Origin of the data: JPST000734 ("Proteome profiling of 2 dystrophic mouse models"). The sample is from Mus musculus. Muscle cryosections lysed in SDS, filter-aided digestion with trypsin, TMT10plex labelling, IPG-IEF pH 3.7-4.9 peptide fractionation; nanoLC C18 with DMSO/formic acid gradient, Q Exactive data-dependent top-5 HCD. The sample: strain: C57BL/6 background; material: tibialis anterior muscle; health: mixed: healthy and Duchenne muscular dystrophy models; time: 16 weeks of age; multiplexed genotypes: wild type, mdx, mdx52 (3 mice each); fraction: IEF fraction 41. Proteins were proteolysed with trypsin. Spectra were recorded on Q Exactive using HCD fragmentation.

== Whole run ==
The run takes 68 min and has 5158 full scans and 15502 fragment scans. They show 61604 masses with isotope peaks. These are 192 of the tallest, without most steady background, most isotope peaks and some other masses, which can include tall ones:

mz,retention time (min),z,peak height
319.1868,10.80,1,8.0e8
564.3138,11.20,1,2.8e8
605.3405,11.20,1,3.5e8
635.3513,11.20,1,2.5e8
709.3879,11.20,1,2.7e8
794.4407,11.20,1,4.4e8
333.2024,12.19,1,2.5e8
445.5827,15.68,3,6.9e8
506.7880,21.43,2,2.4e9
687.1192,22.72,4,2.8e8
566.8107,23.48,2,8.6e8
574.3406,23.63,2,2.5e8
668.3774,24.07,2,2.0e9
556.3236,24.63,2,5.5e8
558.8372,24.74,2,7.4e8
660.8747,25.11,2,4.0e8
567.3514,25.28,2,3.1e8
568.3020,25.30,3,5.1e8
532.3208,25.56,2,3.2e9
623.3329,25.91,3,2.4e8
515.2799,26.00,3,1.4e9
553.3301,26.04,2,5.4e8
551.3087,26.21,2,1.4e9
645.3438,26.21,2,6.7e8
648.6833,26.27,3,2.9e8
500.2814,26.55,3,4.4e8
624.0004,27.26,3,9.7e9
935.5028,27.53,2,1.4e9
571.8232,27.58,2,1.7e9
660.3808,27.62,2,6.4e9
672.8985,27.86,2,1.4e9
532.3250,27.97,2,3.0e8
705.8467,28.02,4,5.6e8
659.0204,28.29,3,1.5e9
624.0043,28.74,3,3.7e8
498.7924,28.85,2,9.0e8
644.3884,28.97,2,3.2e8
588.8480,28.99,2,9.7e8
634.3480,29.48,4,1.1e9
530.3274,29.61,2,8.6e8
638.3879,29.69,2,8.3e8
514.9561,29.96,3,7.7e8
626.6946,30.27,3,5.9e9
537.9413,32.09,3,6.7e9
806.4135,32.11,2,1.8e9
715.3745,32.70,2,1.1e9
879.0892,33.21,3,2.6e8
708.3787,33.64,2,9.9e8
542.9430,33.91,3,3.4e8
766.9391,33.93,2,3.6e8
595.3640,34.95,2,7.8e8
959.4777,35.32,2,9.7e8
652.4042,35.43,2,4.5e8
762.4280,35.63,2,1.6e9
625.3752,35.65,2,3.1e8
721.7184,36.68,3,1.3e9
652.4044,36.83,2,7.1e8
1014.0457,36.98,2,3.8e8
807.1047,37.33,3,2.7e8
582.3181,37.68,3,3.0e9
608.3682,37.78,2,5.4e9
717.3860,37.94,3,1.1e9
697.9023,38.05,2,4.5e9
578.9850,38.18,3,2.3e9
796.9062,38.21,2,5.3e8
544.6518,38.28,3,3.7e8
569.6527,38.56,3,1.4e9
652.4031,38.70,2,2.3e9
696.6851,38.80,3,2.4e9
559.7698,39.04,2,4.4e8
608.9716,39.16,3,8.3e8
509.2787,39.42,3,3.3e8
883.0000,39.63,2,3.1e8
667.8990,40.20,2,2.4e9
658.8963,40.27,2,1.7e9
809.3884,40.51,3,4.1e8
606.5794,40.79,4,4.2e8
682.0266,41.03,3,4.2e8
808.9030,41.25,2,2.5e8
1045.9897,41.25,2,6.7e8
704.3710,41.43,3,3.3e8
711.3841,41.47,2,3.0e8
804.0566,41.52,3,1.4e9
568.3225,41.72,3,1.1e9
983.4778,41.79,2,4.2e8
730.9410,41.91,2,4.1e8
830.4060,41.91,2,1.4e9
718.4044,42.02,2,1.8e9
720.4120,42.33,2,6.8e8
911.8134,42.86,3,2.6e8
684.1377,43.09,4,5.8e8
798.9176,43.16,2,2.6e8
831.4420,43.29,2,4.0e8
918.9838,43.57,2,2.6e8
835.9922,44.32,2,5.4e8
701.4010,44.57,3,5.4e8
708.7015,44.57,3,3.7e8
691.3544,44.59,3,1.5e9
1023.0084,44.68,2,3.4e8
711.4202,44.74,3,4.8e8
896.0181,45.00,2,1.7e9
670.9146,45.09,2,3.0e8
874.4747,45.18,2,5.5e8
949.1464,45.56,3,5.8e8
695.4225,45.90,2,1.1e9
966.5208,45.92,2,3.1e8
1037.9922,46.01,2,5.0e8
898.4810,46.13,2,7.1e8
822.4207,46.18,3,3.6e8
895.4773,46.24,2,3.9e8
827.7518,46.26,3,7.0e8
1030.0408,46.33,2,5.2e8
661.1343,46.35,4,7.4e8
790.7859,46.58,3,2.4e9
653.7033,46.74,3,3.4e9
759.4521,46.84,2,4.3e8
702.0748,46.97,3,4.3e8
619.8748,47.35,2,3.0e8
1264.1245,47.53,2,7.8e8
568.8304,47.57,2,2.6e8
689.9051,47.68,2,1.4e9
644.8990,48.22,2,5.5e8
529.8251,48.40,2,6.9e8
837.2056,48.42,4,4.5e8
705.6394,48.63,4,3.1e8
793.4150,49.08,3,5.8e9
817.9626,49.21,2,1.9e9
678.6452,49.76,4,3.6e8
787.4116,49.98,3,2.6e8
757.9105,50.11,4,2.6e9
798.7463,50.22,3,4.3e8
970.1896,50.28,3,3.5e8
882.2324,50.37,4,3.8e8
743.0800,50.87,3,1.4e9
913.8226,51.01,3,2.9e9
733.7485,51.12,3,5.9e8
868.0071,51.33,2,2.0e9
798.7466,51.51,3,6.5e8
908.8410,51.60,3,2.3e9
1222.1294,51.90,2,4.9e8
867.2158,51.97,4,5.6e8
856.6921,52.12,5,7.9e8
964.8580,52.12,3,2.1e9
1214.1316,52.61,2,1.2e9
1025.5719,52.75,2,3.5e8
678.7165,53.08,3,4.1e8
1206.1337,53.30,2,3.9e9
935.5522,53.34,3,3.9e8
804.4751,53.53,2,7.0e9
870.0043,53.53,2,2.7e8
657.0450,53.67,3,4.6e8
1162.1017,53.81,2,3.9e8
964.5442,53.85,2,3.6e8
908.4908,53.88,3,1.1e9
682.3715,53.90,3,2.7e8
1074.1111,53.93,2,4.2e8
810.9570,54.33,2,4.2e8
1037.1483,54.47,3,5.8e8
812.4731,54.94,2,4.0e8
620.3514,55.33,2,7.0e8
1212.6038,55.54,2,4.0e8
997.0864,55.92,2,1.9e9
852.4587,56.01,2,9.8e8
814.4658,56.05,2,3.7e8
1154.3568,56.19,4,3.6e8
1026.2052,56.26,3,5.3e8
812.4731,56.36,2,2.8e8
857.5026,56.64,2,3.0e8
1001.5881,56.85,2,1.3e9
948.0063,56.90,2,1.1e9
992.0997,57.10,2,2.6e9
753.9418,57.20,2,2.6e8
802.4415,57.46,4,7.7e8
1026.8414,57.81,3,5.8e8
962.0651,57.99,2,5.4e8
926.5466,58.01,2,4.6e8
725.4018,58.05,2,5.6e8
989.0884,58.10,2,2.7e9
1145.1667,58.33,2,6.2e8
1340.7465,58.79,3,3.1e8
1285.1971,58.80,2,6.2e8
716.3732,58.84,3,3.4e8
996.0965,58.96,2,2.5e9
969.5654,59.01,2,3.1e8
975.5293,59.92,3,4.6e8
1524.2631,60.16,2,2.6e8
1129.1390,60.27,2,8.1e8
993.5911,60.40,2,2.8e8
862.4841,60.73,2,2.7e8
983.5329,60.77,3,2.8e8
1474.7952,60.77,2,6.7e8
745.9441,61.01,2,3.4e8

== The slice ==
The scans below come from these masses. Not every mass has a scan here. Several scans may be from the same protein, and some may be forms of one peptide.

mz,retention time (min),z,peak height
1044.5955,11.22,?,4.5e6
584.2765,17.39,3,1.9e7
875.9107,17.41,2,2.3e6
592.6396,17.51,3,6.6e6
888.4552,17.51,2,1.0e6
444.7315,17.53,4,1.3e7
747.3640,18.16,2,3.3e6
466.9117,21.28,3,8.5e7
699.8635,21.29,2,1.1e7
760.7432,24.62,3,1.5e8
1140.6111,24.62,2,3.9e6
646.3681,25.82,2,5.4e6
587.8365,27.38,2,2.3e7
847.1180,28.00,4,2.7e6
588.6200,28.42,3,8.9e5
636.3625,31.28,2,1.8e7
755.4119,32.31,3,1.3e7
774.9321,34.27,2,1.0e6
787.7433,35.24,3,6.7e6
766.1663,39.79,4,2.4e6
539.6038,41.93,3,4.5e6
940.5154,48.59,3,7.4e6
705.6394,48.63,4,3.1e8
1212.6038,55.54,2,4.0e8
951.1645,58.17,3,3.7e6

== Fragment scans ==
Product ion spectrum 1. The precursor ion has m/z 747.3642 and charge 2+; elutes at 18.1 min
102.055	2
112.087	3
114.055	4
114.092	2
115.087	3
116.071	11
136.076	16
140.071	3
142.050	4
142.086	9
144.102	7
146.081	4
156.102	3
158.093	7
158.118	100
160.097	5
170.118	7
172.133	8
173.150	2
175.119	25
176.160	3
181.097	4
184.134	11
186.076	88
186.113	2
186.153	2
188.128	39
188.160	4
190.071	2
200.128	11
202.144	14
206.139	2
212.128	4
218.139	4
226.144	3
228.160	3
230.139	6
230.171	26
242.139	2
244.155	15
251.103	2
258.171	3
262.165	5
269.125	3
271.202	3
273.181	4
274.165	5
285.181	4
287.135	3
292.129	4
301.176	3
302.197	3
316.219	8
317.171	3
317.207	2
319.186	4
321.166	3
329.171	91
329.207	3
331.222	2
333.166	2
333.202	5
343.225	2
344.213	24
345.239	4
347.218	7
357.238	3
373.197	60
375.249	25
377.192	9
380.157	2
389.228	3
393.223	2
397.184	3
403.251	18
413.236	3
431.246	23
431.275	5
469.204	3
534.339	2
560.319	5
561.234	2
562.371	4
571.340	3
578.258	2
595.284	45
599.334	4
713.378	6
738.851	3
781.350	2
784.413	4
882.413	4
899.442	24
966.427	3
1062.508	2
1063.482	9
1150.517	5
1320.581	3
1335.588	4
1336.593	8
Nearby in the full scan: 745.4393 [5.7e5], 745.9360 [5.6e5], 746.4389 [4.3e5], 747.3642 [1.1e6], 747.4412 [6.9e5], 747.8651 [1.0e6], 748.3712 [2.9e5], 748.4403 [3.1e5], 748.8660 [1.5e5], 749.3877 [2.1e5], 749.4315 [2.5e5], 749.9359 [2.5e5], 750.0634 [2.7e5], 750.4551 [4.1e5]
Suggested sequence: [TMT6plex]-NSPANADYQER - near certain, 99%
From: Isoform 2 of LIM domain-binding protein 3 (Ldb3, Q9JKS4-2) (or a close relative)
Identified fragments: 102.055: E immonium, 112.087: R-NH3 immonium, 136.076: Y immonium, 158.093: y1-NH3, 175.119: y1, 230.171: tag ion, 287.135: y2-NH3, 316.219: a1, 344.213: b1, 403.251: a2, 413.236: b2-H2O, 431.246: b2, 469.204: PANAD internal, 571.340: a4, 578.258: y4-NH3, 595.284: y4, 599.334: b4, 713.378: b5, 738.851: prec-NH3++, 781.350: y6, 784.413: b6, 882.413: b7-NH3, 899.442: b7, 966.427: y8, 1062.508: b8, 1063.482: y9, 1150.517: y10

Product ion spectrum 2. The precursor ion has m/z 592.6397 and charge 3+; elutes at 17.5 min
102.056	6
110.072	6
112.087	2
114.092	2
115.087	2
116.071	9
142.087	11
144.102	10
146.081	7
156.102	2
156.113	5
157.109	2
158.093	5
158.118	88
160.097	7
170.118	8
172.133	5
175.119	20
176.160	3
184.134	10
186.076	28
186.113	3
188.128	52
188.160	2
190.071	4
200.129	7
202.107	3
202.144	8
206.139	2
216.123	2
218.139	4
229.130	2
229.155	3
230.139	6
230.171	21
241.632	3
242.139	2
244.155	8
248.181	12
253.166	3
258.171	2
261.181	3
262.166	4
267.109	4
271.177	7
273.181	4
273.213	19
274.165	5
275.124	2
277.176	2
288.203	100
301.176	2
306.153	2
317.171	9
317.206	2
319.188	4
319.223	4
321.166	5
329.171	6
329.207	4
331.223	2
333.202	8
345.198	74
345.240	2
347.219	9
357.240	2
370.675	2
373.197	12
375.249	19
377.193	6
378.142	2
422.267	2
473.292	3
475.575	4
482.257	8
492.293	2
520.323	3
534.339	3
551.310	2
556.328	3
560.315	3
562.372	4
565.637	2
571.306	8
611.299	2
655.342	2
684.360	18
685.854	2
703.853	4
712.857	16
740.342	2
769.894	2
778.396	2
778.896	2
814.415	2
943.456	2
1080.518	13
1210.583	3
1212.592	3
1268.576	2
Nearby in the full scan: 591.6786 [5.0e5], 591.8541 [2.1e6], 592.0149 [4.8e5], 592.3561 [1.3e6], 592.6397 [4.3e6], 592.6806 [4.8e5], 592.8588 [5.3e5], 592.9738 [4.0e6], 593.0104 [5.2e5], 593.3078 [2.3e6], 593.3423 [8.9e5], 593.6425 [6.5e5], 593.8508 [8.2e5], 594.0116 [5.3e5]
Suggested sequence: [TMT6plex]-N[Deamidated]HEEEM[Oxidation]K[TMT6plex]DLR - near certain, 99%
From: Keratin, type I cytoskeletal 10 (KRT10, P13645, Homo sapiens) (or a close relative), a common contaminant
Identified fragments: 102.056: E immonium, 110.072: H immonium, 112.087: R-NH3 immonium, 157.109: y1-H2O, 158.093: y1-NH3, 175.119: y1, 230.171: tag ion, 241.632: b2++, 271.177: y2-NH3, 288.203: y2, 306.153: b3++, 317.206: a1, 345.198: b1, 370.675: b4++, 482.257: b2, 571.306: prec-CH4SO+++, 611.299: b3, 740.342: b4

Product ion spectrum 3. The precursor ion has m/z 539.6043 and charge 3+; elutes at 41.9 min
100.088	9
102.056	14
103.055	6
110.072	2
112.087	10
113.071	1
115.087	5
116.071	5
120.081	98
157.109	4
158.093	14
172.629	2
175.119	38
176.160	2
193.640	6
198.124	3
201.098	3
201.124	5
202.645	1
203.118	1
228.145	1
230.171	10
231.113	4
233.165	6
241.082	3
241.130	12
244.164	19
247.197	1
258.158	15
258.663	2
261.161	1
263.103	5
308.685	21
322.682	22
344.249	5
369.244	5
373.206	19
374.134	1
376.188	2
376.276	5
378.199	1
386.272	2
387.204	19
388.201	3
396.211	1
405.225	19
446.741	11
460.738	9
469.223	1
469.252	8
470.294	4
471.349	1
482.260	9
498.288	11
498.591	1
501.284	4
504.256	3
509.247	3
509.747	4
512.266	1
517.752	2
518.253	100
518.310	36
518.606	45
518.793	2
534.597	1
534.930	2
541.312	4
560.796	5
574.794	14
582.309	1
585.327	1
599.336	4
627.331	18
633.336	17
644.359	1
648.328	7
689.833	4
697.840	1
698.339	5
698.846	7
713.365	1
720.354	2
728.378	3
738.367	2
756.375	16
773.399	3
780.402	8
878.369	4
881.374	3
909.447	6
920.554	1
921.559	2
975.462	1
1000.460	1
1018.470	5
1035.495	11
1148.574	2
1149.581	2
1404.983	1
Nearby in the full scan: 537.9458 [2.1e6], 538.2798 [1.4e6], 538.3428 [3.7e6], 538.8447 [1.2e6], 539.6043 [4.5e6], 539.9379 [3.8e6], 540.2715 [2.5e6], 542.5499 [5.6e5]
Suggested sequence: [TMT6plex]-REEEFDLFM[Oxidation]R - near certain, 99%
From: SWI/SNF-related matrix-associated actin-dependent regulator of chromatin subfamily A member 2 (Smarca2, Q6DIC0)
Identified fragments: 102.056: E immonium, 112.087: R-NH3 immonium, 120.081: F immonium, 157.109: y1-H2O, 158.093: y1-NH3, 175.119: y1, 193.640: b1++, 230.171: tag ion, 233.165: LF-CO internal, 258.158: b2++, 261.161: LF internal, 263.103: FD internal, 322.682: b3++, 376.188: FDL internal, 378.199: b4-H2O++, 386.272: b1, 387.204: b4++, 405.225: y3-CH4SO, 460.738: b5++, 469.223: y3, 498.288: b2-NH3, 509.247: b6-H2O++, 509.747: b6-H2O++ isotope, 518.253: b6++, 518.310: y4-CH4SO, 574.794: b7++, 582.309: y4, 627.331: b3-NH3, 633.336: y5-CH4SO, 644.359: b3, 648.328: b8++, 756.375: b4-NH3, 773.399: b4, 780.402: y6-CH4SO, 909.447: y7-CH4SO, 1018.470: b6-NH3, 1035.495: b6, 1148.574: b7, 1149.581: b7 isotope

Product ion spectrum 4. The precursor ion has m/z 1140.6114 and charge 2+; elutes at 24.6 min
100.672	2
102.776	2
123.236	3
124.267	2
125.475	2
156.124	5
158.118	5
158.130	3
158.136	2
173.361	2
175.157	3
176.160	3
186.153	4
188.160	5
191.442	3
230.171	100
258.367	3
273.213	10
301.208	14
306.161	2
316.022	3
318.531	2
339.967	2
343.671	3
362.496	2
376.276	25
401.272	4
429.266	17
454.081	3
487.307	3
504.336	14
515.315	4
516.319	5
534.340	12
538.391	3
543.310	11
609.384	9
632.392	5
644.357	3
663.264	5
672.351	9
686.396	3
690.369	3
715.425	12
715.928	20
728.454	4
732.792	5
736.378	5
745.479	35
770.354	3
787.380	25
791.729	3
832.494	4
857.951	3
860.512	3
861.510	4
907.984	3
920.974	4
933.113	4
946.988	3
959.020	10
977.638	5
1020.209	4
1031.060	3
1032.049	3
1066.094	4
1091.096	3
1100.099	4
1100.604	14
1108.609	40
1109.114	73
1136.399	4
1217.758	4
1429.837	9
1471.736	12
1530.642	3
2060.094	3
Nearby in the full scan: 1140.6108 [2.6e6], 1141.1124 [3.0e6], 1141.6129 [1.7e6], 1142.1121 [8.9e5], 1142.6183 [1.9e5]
Suggested sequence: [TMT6plex]-AQNEDM[Oxidation]EK[TMT6plex]DLQQK[TMT6plex] - near certain, 99%
From: Laminin subunit alpha-2 (Lama2, Q60675)
Identified fragments: 230.171: tag ion, 273.213: a1, 301.208: b1, 376.276: y1, 401.272: a2, 429.266: b2, 487.307: y2-NH3, 504.336: y2, 515.315: a3, 543.310: b3, 609.384: y6++, 632.392: y3, 644.357: a4, 672.351: b4, 715.425: EK[TMT6plex]DL internal, 728.454: y4-NH3, 745.479: y4, 770.354: b5-NH3, 787.380: b5, 860.512: y5, 1108.609: prec-CH4SO++, 1109.114: prec-CH4SO++ isotope, 1217.758: y6, 1429.837: y8-CH4SO, 1471.736: b9-CH4SO

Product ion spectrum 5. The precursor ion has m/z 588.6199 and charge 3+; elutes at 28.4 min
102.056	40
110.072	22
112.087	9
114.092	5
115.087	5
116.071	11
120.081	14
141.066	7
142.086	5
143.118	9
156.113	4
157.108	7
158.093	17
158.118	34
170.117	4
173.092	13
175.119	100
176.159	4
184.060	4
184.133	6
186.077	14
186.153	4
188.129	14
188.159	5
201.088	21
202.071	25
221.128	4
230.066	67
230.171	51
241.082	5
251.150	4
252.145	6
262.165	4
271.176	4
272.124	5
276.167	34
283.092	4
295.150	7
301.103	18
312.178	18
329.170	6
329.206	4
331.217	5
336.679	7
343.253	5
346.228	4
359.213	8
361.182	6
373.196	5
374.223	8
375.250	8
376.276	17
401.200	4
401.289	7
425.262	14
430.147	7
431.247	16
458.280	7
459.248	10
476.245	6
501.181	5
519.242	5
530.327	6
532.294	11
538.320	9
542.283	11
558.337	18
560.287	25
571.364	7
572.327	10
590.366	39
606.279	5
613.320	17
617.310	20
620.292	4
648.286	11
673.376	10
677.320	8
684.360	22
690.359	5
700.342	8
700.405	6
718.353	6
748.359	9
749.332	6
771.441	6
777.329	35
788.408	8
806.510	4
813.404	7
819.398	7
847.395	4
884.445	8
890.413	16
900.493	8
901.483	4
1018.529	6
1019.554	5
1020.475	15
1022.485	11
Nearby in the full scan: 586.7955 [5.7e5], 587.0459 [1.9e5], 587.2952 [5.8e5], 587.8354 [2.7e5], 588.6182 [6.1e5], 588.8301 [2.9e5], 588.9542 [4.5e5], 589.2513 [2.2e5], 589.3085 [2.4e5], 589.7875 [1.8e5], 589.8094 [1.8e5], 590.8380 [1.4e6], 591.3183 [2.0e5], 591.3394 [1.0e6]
Suggested sequence: [TMT6plex]-GSGEGTEEDTFLHR - near certain, 99%
From: Microtubule-associated serine/threonine-protein kinase 2 (Mast2, Q60592)
Identified fragments: 102.056: E immonium, 110.072: H immonium, 112.087: R-NH3 immonium, 120.081: F immonium, 157.108: y1-H2O, 158.093: y1-NH3, 175.119: y1, 230.171: tag ion, 295.150: y2-NH3, 312.178: y2, 346.228: a2, 374.223: b2, 425.262: y3, 431.247: b3, 532.294: a4, 542.283: b4-H2O, 560.287: b4, 572.327: y4, 617.310: b5, 673.376: y5, 690.359: a6, 700.342: b6-H2O, 718.353: b6, 788.408: y6, 847.395: b7

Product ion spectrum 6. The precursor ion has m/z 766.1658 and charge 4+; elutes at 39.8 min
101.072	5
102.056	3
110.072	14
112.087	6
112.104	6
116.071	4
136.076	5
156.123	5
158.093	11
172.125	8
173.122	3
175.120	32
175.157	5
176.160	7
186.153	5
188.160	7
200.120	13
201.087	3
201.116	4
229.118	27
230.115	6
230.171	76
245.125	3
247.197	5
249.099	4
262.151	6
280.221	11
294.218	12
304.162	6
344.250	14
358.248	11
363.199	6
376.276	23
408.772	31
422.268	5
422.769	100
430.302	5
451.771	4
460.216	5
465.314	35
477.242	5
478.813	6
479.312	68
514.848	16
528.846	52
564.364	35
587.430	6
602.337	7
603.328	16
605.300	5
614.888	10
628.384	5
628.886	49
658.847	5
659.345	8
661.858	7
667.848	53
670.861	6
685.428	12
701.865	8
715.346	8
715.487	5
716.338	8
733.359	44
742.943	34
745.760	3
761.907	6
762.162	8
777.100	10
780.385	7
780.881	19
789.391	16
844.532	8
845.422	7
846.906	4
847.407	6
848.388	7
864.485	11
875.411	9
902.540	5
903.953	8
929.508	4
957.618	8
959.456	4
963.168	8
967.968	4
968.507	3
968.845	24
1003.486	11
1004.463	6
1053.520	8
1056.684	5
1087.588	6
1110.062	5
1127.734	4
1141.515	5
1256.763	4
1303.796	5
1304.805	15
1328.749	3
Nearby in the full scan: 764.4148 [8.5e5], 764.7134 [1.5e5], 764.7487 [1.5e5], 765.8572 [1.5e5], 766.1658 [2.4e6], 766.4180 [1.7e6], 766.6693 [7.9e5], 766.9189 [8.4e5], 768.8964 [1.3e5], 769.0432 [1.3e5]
Suggested sequence: [TMT6plex]-K[TMT6plex]QELVAELDQDEK[TMT6plex]DQQNTSR - near certain, 99%
From: Mitogen-activated protein kinase kinase kinase 7 (Map3k7, Q62073)
Identified fragments: 101.072: Q immonium, 102.056: E immonium, 112.087: R-NH3 immonium, 158.093: y1-NH3, 175.120: y1, 201.087: AE internal, 229.118: LD internal, 230.171: tag ion, 245.125: y2-NH3, 262.151: y2, 294.218: b1++, 358.248: b2++, 363.199: y3, 422.769: b3++, 460.216: y4-NH3, 477.242: y4, 479.312: b4++, 528.846: b5++, 564.364: b6++, 587.430: b1, 602.337: DEK[TMT6plex] internal, 603.328: y8++, 605.300: y5, 628.886: b7++, 658.847: y9-H2O++, 667.848: y9++, 685.428: b8++, 715.346: y6-H2O, 715.487: b2, 716.338: y6-NH3, 733.359: y6, 742.943: b9++, 761.907: prec-NH3++++, 762.162: prec-NH3++++ isotope, 777.100: b14+++, 780.385: y11-H2O++, 780.881: y11-NH3++, 789.391: y11++, 844.532: b3, 846.906: y12++, 847.407: y12++ isotope, 848.388: y7, 864.485: b11++, 957.618: b4, 959.456: y14-NH3++, 967.968: y14++, 1003.486: y15++, 1056.684: b5, 1256.763: b7

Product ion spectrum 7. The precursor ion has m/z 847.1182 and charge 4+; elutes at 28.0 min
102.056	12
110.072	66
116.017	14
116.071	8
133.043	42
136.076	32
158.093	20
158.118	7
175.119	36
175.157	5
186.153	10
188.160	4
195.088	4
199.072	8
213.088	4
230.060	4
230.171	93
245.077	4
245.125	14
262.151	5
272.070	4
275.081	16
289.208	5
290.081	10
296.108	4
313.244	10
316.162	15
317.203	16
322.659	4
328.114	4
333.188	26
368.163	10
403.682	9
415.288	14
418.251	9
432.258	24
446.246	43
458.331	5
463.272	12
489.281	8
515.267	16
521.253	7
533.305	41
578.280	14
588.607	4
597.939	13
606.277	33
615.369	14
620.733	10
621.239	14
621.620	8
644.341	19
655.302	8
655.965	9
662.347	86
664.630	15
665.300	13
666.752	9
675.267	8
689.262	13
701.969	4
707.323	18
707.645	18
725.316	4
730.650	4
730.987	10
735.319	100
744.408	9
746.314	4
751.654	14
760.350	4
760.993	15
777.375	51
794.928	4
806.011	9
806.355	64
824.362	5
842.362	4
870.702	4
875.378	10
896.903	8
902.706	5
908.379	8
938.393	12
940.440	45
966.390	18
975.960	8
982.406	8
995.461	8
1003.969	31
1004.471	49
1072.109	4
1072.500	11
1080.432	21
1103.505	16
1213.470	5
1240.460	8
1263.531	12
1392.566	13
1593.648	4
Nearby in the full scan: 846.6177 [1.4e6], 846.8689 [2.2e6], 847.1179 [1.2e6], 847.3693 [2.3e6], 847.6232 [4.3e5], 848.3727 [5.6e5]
Suggested sequence: [TMT6plex]-SEC[Carbamidomethyl]EAC[Carbamidomethyl]NC[Carbamidomethyl]HGK[TMT6plex]AEEC[Carbamidomethyl]YYDETVASR at M+2 - near certain, 99%
From: Laminin subunit alpha-2 (Lama2, Q60675)
Identified fragments: 102.056: E immonium, 110.072: H immonium, 133.043: C(cam) immonium, 136.076: Y immonium, 158.093: y1-NH3, 175.119: y1, 195.088: HG internal, 230.171: tag ion, 245.077: DE internal, 245.125: y2-NH3, 262.151: y2, 272.070: EC[Carbamidomethyl]-H2O internal, 275.081: C[Carbamidomethyl]N internal, 289.208: a1, 290.081: EC[Carbamidomethyl] internal, 316.162: y3-NH3, 317.203: b1, 333.188: y3, 415.288: GK[TMT6plex] internal, 418.251: a2, 432.258: y4, 446.246: b2, 533.305: y5, 578.280: a3, 597.939: b11+++, 606.277: b3, 615.369: GK[TMT6plex]AE internal, 621.620: b12+++, 644.341: y6-H2O, 662.347: y6, 664.630: b13+++, 689.262: b9++, 707.323: a4, 707.645: b14+++, 735.319: b4, 760.350: y7-NH3, 760.993: b15+++, 777.375: y7, 806.355: b5, 842.362: prec-NH3++++, 938.393: a6, 940.440: y8, 966.390: b6, 995.461: y15-NH3++, 1003.969: y15++, 1004.471: y15++ isotope, 1072.500: y16++, 1080.432: b7, 1103.505: y9, 1240.460: b8, 1263.531: y10, 1392.566: y11

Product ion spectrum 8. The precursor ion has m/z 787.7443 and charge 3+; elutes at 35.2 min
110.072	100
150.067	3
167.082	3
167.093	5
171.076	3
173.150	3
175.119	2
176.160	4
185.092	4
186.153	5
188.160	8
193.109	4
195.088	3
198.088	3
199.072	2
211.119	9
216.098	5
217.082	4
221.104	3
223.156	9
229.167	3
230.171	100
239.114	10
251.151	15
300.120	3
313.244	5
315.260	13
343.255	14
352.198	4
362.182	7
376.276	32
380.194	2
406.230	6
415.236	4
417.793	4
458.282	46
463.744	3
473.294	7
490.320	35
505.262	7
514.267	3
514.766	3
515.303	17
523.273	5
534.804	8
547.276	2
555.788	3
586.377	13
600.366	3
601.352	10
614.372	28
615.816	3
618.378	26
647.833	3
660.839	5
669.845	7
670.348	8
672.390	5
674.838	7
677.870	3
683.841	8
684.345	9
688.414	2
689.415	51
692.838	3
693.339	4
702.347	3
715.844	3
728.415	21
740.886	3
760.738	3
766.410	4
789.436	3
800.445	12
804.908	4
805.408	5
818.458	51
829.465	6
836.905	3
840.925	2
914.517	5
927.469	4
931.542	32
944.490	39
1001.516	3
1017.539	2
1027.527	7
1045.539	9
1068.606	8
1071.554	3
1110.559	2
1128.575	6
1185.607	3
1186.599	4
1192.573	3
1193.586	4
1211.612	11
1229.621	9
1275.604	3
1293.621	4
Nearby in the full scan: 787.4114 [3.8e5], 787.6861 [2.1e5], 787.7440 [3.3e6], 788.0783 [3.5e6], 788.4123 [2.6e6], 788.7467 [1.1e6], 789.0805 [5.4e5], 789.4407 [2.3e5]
Suggested sequence: [TMT6plex]-IDGVNTDTM[Oxidation]THLEAQNK[TMT6plex] - near certain, 99%
From: Isoform 2 of LIM domain-binding protein 3 (Ldb3, Q9JKS4-2) (or a close relative)
Identified fragments: 110.072: H immonium, 198.088: NT-H2O internal, 199.072: TD-H2O internal, 211.119: TH-CO internal, 216.098: NT internal, 217.082: TD internal, 221.104: TH-H2O internal, 223.156: HL-CO internal, 230.171: tag ion, 239.114: TH internal, 251.151: HL internal, 315.260: a1, 343.255: b1, 352.198: THL internal, 362.182: HLE-H2O internal, 376.276: y1, 380.194: HLE internal, 458.282: b2, 473.294: y2-NH3, 490.320: y2, 515.303: b3, 534.804: y7++, 586.377: a4, 600.366: y3-H2O, 601.352: y3-NH3, 614.372: b4, 618.378: y3, 672.390: y4-NH3, 689.415: y4, 715.844: b11++, 728.415: b5, 766.410: prec-CH4SO+++, 800.445: y5-H2O, 818.458: y5, 829.465: b6, 836.905: b13++, 914.517: y6-NH3, 927.469: b7-NH3, 931.542: y6, 944.490: b7, 1017.539: a8, 1027.527: b8-H2O, 1045.539: b8, 1068.606: y7, 1128.575: b9-CH4SO, 1192.573: b9, 1193.586: b9 isotope, 1229.621: b10-CH4SO, 1275.604: b10-H2O, 1293.621: b10

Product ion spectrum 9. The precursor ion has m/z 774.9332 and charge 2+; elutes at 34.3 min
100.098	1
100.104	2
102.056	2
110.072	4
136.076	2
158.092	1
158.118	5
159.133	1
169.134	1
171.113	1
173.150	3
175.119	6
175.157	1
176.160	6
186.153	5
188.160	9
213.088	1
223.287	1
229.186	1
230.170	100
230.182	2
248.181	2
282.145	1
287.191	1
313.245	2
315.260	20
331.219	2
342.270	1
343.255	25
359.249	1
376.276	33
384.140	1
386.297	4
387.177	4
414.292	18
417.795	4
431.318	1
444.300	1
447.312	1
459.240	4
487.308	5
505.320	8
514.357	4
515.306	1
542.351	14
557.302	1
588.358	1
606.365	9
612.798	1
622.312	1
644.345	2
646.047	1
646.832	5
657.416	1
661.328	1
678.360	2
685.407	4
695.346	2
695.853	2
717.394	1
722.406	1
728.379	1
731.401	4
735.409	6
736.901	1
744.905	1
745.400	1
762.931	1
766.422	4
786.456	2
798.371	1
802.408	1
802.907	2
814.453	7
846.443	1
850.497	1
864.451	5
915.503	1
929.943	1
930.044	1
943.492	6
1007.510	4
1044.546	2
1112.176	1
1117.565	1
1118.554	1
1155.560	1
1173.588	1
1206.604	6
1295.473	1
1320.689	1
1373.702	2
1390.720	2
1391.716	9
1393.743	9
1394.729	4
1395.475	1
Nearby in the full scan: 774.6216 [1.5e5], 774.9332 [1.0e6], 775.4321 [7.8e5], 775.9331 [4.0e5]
Suggested sequence: [TMT6plex]-LAQE[Methyl]EETEK[TMT6plex] - very likely, 90%
From: Ankyrin repeat domain-containing protein 2 (Ankrd2, Q9WV06)
Identified fragments: 102.056: E immonium, 230.170: tag ion, 315.260: a1, 343.255: b1, 359.249: y1-NH3, 376.276: y1, 386.297: a2, 414.292: b2, 487.308: y2-H2O, 505.320: y2, 514.357: a3, 542.351: b3, 588.358: y3-H2O, 606.365: y3, 657.416: a4, 685.407: b4, 717.394: y4-H2O, 735.409: y4, 766.422: prec-NH3++, 786.456: a5, 814.453: b5, 846.443: y5-H2O, 864.451: y5, 915.503: a6, 943.492: b6, 1007.510: y6, 1044.546: b7, 1117.565: y7-H2O, 1118.554: y7-NH3, 1173.588: b8, 1206.604: y8

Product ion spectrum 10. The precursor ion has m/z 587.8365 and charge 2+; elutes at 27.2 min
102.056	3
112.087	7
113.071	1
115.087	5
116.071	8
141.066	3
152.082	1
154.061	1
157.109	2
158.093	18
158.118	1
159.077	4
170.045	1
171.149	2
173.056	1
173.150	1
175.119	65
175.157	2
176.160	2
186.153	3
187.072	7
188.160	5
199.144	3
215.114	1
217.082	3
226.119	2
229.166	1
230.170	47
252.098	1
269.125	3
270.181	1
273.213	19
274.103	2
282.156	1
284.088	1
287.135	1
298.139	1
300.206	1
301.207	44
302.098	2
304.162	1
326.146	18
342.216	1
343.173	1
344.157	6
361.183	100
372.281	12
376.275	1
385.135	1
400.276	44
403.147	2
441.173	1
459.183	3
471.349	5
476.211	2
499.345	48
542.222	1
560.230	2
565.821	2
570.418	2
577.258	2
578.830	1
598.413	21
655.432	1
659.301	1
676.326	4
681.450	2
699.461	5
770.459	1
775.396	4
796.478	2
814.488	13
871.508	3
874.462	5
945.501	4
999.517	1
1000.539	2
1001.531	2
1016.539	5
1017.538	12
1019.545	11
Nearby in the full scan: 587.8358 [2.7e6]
Suggested sequence: [TMT6plex]-AVVVTDGER - near certain, 99%
From: NAD-dependent malic enzyme, mitochondrial (Me2, Q99KE1) (or a close relative)
Identified fragments: 102.056: E immonium, 112.087: R-NH3 immonium, 157.109: y1-H2O, 158.093: y1-NH3, 159.077: GE-CO internal, 171.149: VV-CO internal, 173.056: DG internal, 175.119: y1, 187.072: GE internal, 199.144: VV internal, 217.082: TD internal, 230.170: tag ion, 273.213: a1, 274.103: TDG internal, 284.088: DGE-H2O internal, 287.135: y2-NH3, 301.207: b1, 302.098: DGE internal, 304.162: y2, 343.173: y3-H2O, 344.157: y3-NH3, 361.183: y3, 372.281: a2, 400.276: b2, 403.147: TDGE internal, 459.183: y4-NH3, 471.349: a3, 476.211: y4, 499.345: b3, 560.230: y5-NH3, 570.418: a4, 577.258: y5, 578.830: prec-H2O++, 598.413: b4, 659.301: y6-NH3, 676.326: y6, 681.450: b5-H2O, 699.461: b5, 775.396: y7, 796.478: b6-H2O, 814.488: b6, 871.508: b7, 874.462: y8

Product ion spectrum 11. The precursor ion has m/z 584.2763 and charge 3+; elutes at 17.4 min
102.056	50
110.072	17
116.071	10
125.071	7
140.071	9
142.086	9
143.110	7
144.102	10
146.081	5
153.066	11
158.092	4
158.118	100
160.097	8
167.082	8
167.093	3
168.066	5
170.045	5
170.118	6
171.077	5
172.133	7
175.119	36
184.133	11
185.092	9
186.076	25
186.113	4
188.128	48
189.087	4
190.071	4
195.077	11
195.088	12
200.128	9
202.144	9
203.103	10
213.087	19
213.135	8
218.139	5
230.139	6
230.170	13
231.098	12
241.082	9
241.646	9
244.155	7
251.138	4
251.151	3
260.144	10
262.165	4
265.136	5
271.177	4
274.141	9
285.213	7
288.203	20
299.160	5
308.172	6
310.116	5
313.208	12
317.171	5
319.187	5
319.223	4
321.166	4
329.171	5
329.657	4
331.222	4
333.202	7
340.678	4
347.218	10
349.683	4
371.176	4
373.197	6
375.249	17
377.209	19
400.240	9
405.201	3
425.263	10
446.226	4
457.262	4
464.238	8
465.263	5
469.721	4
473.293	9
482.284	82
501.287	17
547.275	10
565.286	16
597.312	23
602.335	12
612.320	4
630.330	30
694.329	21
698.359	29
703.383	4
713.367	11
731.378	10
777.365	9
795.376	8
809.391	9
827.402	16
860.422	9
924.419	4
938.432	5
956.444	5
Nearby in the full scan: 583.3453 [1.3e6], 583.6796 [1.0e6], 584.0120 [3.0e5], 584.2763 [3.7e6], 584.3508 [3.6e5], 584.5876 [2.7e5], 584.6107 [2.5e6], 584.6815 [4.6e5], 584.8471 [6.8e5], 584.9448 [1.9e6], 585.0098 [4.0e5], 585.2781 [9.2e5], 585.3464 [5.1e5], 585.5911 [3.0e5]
Suggested sequence: [TMT6plex]-M[Oxidation]STETEETDGHLR - near certain, 99%
From: Ubiquitin carboxyl-terminal hydrolase 15 (Usp15, Q8R5H1)
Identified fragments: 102.056: E immonium, 110.072: H immonium, 158.092: y1-NH3, 175.119: y1, 213.135: y3++, 230.170: tag ion, 241.646: y4++, 271.177: y2-NH3, 288.203: y2, 299.160: y5++, 308.172: GHL internal, 310.116: DGH internal, 340.678: y6-H2O++, 349.683: y6++, 377.209: b1, 400.240: b2-CH4SO, 405.201: y7-H2O++, 425.263: y3, 446.226: b2-H2O, 464.238: b2, 469.721: y8-H2O++, 482.284: y4, 501.287: b3-CH4SO, 547.275: b3-H2O, 565.286: b3, 597.312: y5, 630.330: b4-CH4SO, 694.329: b4, 698.359: y6, 731.378: b5-CH4SO, 777.365: b5-H2O, 795.376: b5, 809.391: y7-H2O, 827.402: y7, 860.422: b6-CH4SO, 924.419: b6, 938.432: y8-H2O, 956.444: y8

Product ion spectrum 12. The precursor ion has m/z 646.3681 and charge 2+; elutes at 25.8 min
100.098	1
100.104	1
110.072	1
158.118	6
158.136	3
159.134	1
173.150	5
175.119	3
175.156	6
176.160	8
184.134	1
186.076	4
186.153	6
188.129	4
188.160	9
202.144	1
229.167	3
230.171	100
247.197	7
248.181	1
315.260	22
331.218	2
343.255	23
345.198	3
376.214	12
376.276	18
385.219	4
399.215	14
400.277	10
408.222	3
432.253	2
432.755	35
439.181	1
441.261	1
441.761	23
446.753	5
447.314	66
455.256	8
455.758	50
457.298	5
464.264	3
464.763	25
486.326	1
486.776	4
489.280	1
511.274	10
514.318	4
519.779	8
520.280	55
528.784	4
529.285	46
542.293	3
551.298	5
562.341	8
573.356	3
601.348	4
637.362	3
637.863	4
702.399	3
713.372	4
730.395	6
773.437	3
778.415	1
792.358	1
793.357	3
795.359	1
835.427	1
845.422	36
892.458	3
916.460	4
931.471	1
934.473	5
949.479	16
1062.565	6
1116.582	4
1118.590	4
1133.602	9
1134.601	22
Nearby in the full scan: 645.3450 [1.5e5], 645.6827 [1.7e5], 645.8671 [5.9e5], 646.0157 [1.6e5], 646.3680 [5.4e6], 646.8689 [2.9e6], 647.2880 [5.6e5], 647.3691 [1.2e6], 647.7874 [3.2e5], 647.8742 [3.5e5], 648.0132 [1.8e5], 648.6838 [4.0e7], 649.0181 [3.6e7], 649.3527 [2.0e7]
Suggested sequence: [TMT6plex]-LGGGSEDAK[TMT6plex] - near certain, 99%
From: RAC-alpha serine/threonine-protein kinase (Akt1, P31750)
Identified fragments: 230.171: tag ion, 315.260: a1, 343.255: b1, 376.276: y1, 400.277: b2, 447.314: y2, 457.298: b3, 486.326: a4, 514.318: b4, 562.341: y3, 573.356: a5, 601.348: b5, 637.362: prec-H2O++, 637.863: prec-H2O++ isotope, 702.399: a6, 730.395: b6, 778.415: y5, 845.422: b7, 892.458: y7, 916.460: b8, 931.471: y8-H2O, 949.479: y8

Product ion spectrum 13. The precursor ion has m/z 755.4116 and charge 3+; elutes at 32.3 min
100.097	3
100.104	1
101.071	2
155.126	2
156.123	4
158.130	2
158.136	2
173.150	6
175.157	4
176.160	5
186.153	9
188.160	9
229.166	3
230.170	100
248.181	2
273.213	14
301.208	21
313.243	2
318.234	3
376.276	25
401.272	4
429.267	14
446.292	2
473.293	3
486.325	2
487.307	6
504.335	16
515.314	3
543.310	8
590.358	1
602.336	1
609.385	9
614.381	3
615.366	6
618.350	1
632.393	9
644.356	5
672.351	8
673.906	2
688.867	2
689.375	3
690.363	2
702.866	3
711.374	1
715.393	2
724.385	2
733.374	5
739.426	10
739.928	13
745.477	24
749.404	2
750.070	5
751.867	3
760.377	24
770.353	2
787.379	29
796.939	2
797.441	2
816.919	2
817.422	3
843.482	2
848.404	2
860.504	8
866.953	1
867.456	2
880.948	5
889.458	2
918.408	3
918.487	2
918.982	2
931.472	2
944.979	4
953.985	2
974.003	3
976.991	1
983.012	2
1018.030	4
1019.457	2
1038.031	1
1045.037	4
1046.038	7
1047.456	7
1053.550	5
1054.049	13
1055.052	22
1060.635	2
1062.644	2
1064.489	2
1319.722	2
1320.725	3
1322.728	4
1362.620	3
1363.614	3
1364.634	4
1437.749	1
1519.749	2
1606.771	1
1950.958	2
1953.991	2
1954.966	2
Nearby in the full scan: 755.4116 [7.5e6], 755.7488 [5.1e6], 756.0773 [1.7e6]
Compared with scan 4, the neutral mass is about 16.00 Da lighter. Shared peaks include scan 4's b4, b5, y1, y2, y3, y4, y5 and y6++.
Suggested sequence: [TMT6plex]-AQNEDMEK[TMT6plex]DLQQK[TMT6plex] - near certain, 99%
From: Laminin subunit alpha-2 (Lama2, Q60675)
Identified fragments: 101.071: Q immonium, 230.170: tag ion, 273.213: a1, 301.208: b1, 376.276: y1, 401.272: a2, 429.267: b2, 473.293: K[TMT6plex]D internal, 486.325: y2-H2O, 487.307: y2-NH3, 504.335: y2, 515.314: a3, 543.310: b3, 602.336: EK[TMT6plex]D internal, 609.385: y6++, 614.381: y3-H2O, 615.366: y3-NH3, 618.350: MEK[TMT6plex] internal, 632.393: y3, 644.356: a4, 672.351: b4, 673.906: y7++, 702.866: b8++, 733.374: DMEK[TMT6plex] internal, 739.426: y8++, 739.928: y8++ isotope, 745.477: y4, 749.404: prec-H2O+++, 751.867: b9-NH3++, 760.377: b9++, 770.353: b5-NH3, 787.379: b5, 796.939: y9++, 797.441: y9++ isotope, 816.919: b10++, 817.422: b10++ isotope, 843.482: y5-NH3, 860.504: y5, 880.948: b11++, 918.487: y11++, 918.982: y11++ isotope, 944.979: b12++, 974.003: y12-NH3++, 1047.456: b7, 1519.749: b9

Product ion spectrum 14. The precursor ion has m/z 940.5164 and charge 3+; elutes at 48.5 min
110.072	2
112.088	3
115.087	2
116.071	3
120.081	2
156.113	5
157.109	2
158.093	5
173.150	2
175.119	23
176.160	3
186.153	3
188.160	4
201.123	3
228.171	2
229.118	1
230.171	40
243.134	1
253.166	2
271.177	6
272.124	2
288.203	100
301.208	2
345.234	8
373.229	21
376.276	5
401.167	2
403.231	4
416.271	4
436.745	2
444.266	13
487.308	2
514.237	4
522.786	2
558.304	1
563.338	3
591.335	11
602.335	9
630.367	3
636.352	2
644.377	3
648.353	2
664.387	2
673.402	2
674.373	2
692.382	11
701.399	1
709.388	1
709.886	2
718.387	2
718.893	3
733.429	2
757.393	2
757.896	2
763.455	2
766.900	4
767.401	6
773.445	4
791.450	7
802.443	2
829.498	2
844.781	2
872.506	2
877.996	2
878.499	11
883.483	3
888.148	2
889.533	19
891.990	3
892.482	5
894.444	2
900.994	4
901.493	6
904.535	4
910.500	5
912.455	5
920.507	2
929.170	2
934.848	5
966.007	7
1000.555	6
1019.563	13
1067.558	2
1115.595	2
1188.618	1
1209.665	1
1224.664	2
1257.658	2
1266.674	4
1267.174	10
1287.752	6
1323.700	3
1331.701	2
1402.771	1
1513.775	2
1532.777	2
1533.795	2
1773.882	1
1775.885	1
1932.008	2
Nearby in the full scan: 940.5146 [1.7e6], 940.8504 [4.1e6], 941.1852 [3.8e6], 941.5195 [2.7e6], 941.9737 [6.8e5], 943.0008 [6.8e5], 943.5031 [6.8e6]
Suggested sequence: [TMT6plex]-E[Methyl]AFTVIDQNRDGIIDK[TMT6plex]EDLR - very likely, 90%
From: Myosin regulatory light chain 11 (Myl11, P97457)
Identified fragments: 112.088: R-NH3 immonium, 120.081: F immonium, 157.109: y1-H2O, 158.093: y1-NH3, 175.119: y1, 201.123: TV internal, 229.118: ID internal, 230.171: tag ion, 271.177: y2-NH3, 288.203: y2, 345.234: a1, 373.229: b1, 403.231: y3, 416.271: a2, 444.266: b2, 487.308: K[TMT6plex]E internal, 514.237: DQNR internal, 563.338: a3, 591.335: b3, 602.335: DK[TMT6plex]E internal, 644.377: y9++, 664.387: a4, 674.373: b4-H2O, 692.382: b4, 709.388: b10++, 709.886: b10++ isotope, 757.896: b11-H2O++, 763.455: a5, 766.900: b11++, 767.401: b11++ isotope, 773.445: b5-H2O, 791.450: b5, 872.506: y5-NH3, 889.533: y5, 891.990: y13-H2O++, 892.482: y13-NH3++, 900.994: y13++, 901.493: y13++ isotope, 904.535: b6, 934.848: prec-NH3+++, 966.007: b15++, 1019.563: b7, 1257.658: b18-H2O++, 1266.674: b18++, 1267.174: b18++ isotope, 1287.752: y9, 1402.771: y10

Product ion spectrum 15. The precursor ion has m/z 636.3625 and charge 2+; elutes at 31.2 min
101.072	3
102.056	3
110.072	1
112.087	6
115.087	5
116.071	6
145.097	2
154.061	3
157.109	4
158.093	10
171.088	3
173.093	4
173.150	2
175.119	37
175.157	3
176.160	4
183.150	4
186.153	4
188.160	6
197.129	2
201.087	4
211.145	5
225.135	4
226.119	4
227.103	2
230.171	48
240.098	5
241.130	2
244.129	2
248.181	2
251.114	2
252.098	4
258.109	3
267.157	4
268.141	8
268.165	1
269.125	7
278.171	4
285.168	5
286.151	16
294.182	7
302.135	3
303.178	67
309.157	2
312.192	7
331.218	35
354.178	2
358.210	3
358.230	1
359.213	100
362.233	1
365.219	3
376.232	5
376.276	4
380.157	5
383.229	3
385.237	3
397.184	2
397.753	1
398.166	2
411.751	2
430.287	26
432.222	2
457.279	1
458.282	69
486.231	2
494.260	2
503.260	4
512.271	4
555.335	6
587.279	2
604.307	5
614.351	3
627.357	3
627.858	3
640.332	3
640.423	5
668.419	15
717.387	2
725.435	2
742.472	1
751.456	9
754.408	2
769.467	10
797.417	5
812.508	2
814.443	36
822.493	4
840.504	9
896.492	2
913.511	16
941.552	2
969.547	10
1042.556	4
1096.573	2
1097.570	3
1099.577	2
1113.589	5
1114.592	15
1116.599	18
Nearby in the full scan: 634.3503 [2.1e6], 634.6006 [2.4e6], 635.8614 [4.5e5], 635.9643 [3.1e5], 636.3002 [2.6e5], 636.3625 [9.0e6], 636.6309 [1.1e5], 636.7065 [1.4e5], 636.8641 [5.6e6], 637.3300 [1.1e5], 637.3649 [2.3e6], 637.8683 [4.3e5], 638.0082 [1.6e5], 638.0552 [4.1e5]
Suggested sequence: [TMT6plex]-EVPLTAEQR - near certain, 99%
From: Tenascin XB (Tnxb, A0A5F8MPH8)
Identified fragments: 101.072: Q immonium, 102.056: E immonium, 112.087: R-NH3 immonium, 145.097: TA-CO internal, 157.109: y1-H2O, 158.093: y1-NH3, 173.093: TA internal, 175.119: y1, 183.150: PL-CO internal, 197.129: VP internal, 201.087: AE internal, 211.145: PL internal, 230.171: tag ion, 240.098: EQ-H2O internal, 258.109: EQ internal, 285.168: y2-H2O, 286.151: y2-NH3, 294.182: PLT-H2O internal, 302.135: TAE internal, 303.178: y2, 312.192: PLT internal, 331.218: a1, 359.213: b1, 383.229: PLTA internal, 430.287: a2, 432.222: y3, 458.282: b2, 486.231: y4-NH3, 503.260: y4, 512.271: PLTAE internal, 555.335: b3, 587.279: y5-NH3, 604.307: y5, 627.357: prec-H2O++, 627.858: prec-H2O++ isotope, 640.332: PLTAEQ internal, 640.423: a4, 668.419: b4, 717.387: y6, 751.456: b5-H2O, 769.467: b5, 797.417: y7-NH3, 812.508: a6, 814.443: y7, 822.493: b6-H2O, 840.504: b6, 896.492: y8-NH3, 913.511: y8, 941.552: a7, 969.547: b7

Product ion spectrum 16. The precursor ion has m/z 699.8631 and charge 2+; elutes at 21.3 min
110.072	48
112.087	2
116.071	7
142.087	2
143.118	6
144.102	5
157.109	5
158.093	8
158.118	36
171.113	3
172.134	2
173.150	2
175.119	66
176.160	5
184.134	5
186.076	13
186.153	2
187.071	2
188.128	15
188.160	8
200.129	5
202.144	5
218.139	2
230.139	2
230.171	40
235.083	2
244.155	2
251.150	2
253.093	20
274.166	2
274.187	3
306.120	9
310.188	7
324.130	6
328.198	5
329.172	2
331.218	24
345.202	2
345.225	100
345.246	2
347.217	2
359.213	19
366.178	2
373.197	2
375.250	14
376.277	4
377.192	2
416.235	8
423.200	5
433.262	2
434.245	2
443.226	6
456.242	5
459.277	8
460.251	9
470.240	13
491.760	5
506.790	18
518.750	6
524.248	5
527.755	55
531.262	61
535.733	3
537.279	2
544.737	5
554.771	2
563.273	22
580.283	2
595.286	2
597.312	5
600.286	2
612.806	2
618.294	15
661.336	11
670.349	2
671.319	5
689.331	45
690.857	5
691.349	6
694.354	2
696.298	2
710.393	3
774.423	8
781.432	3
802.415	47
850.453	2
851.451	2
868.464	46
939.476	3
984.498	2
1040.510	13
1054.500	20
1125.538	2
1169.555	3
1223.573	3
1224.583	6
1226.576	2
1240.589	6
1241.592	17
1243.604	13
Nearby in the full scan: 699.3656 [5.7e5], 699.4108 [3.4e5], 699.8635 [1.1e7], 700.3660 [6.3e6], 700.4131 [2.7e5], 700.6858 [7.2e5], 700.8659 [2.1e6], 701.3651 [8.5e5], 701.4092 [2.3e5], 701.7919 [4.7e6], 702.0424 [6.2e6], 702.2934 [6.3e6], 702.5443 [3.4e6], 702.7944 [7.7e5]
Suggested sequence: [TMT6plex]-EGDSALHDAVR - near certain, 99%
From: Ankyrin repeat domain-containing protein 2 (Ankrd2, Q9WV06)
Identified fragments: 110.072: H immonium, 112.087: R-NH3 immonium, 143.118: AV-CO internal, 157.109: y1-H2O, 158.093: y1-NH3, 171.113: AV internal, 175.119: y1, 187.071: DA internal, 230.171: tag ion, 251.150: LH internal, 253.093: HD internal, 274.187: y2, 324.130: HDA internal, 328.198: y3-NH3, 331.218: a1, 345.225: y3, 359.213: b1, 366.178: LHD internal, 416.235: b2, 423.200: HDAV internal, 443.226: y4-NH3, 460.251: y4, 470.240: b7++, 518.750: b8-H2O++, 527.755: b8++, 531.262: b3, 563.273: b9++, 580.283: y5-NH3, 597.312: y5, 600.286: b4-H2O, 612.806: b10++, 618.294: b4, 661.336: a5, 671.319: b5-H2O, 689.331: b5, 690.857: prec-H2O++, 691.349: prec-NH3++, 710.393: y6, 774.423: a6, 781.432: y7, 802.415: b6, 850.453: y8-H2O, 851.451: y8-H2O isotope, 868.464: y8, 939.476: b7, 1040.510: y10, 1054.500: b8, 1125.538: b9

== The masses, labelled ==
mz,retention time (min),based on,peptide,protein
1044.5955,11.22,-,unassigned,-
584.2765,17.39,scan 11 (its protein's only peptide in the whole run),[TMT6plex]-M[Oxidation]STETEETDGHLR,Usp15 (rests on one peptide)
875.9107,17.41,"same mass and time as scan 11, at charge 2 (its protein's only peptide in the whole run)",[TMT6plex]-M[Oxidation]STETEETDGHLR,Usp15 (rests on one peptide)
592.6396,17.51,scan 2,[TMT6plex]-N[Deamidated]HEEEM[Oxidation]K[TMT6plex]DLR,"KRT10 of Homo sapiens (or a close relative), a contaminant"
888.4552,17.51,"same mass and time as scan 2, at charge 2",[TMT6plex]-N[Deamidated]HEEEM[Oxidation]K[TMT6plex]DLR,"KRT10 of Homo sapiens (or a close relative), a contaminant"
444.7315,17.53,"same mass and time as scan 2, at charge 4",[TMT6plex]-N[Deamidated]HEEEM[Oxidation]K[TMT6plex]DLR,"KRT10 of Homo sapiens (or a close relative), a contaminant"
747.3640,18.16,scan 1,[TMT6plex]-NSPANADYQER,Ldb3 (or a close relative)
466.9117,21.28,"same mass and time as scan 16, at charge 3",[TMT6plex]-EGDSALHDAVR,Ankrd2
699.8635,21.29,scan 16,[TMT6plex]-EGDSALHDAVR,Ankrd2
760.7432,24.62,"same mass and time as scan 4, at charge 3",[TMT6plex]-AQNEDM[Oxidation]EK[TMT6plex]DLQQK[TMT6plex],Lama2
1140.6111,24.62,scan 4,[TMT6plex]-AQNEDM[Oxidation]EK[TMT6plex]DLQQK[TMT6plex],Lama2
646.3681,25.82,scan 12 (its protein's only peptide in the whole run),[TMT6plex]-LGGGSEDAK[TMT6plex],Akt1 (rests on one peptide)
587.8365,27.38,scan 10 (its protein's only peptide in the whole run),[TMT6plex]-AVVVTDGER,Me2 (or a close relative) (rests on one peptide)
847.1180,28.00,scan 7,[TMT6plex]-SEC[Carbamidomethyl]EAC[Carbamidomethyl]NC[Carbamidomethyl]HGK[TMT6plex]AEEC[Carbamidomethyl]YYDETVASR at M+2,Lama2
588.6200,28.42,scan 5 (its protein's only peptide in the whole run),[TMT6plex]-GSGEGTEEDTFLHR,Mast2 (rests on one peptide)
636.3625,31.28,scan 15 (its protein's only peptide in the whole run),[TMT6plex]-EVPLTAEQR,Tnxb (rests on one peptide)
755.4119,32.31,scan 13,[TMT6plex]-AQNEDMEK[TMT6plex]DLQQK[TMT6plex],Lama2
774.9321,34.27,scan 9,[TMT6plex]-LAQE[Methyl]EETEK[TMT6plex],Ankrd2
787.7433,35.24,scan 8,[TMT6plex]-IDGVNTDTM[Oxidation]THLEAQNK[TMT6plex],Ldb3 (or a close relative)
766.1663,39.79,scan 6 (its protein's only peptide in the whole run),[TMT6plex]-K[TMT6plex]QELVAELDQDEK[TMT6plex]DQQNTSR,Map3k7 (rests on one peptide)
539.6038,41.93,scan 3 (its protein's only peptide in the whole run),[TMT6plex]-REEEFDLFM[Oxidation]R,Smarca2 (rests on one peptide)
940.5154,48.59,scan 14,[TMT6plex]-E[Methyl]AFTVIDQNRDGIIDK[TMT6plex]EDLR,Myl11
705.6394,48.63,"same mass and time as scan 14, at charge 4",[TMT6plex]-E[Methyl]AFTVIDQNRDGIIDK[TMT6plex]EDLR,Myl11
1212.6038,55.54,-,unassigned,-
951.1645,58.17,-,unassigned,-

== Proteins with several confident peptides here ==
- Scans 1 and 8: 2 peptides of Isoform 2 of LIM domain-binding protein 3 (Ldb3, Q9JKS4-2). These scans cover residues 52-68 and 111-121 of its 684 residues. Each could also come from a close relative.
- Scans 4, 7 and 13: 2 peptides of Laminin subunit alpha-2 (Lama2, Q60675). These scans cover residues 335-358 and 1759-1771 of its 3118 residues.
- Scans 9 and 16: 2 peptides of Ankyrin repeat domain-containing protein 2 (Ankrd2, Q9WV06). These scans cover residues 18-26 and 248-258 of its 328 residues.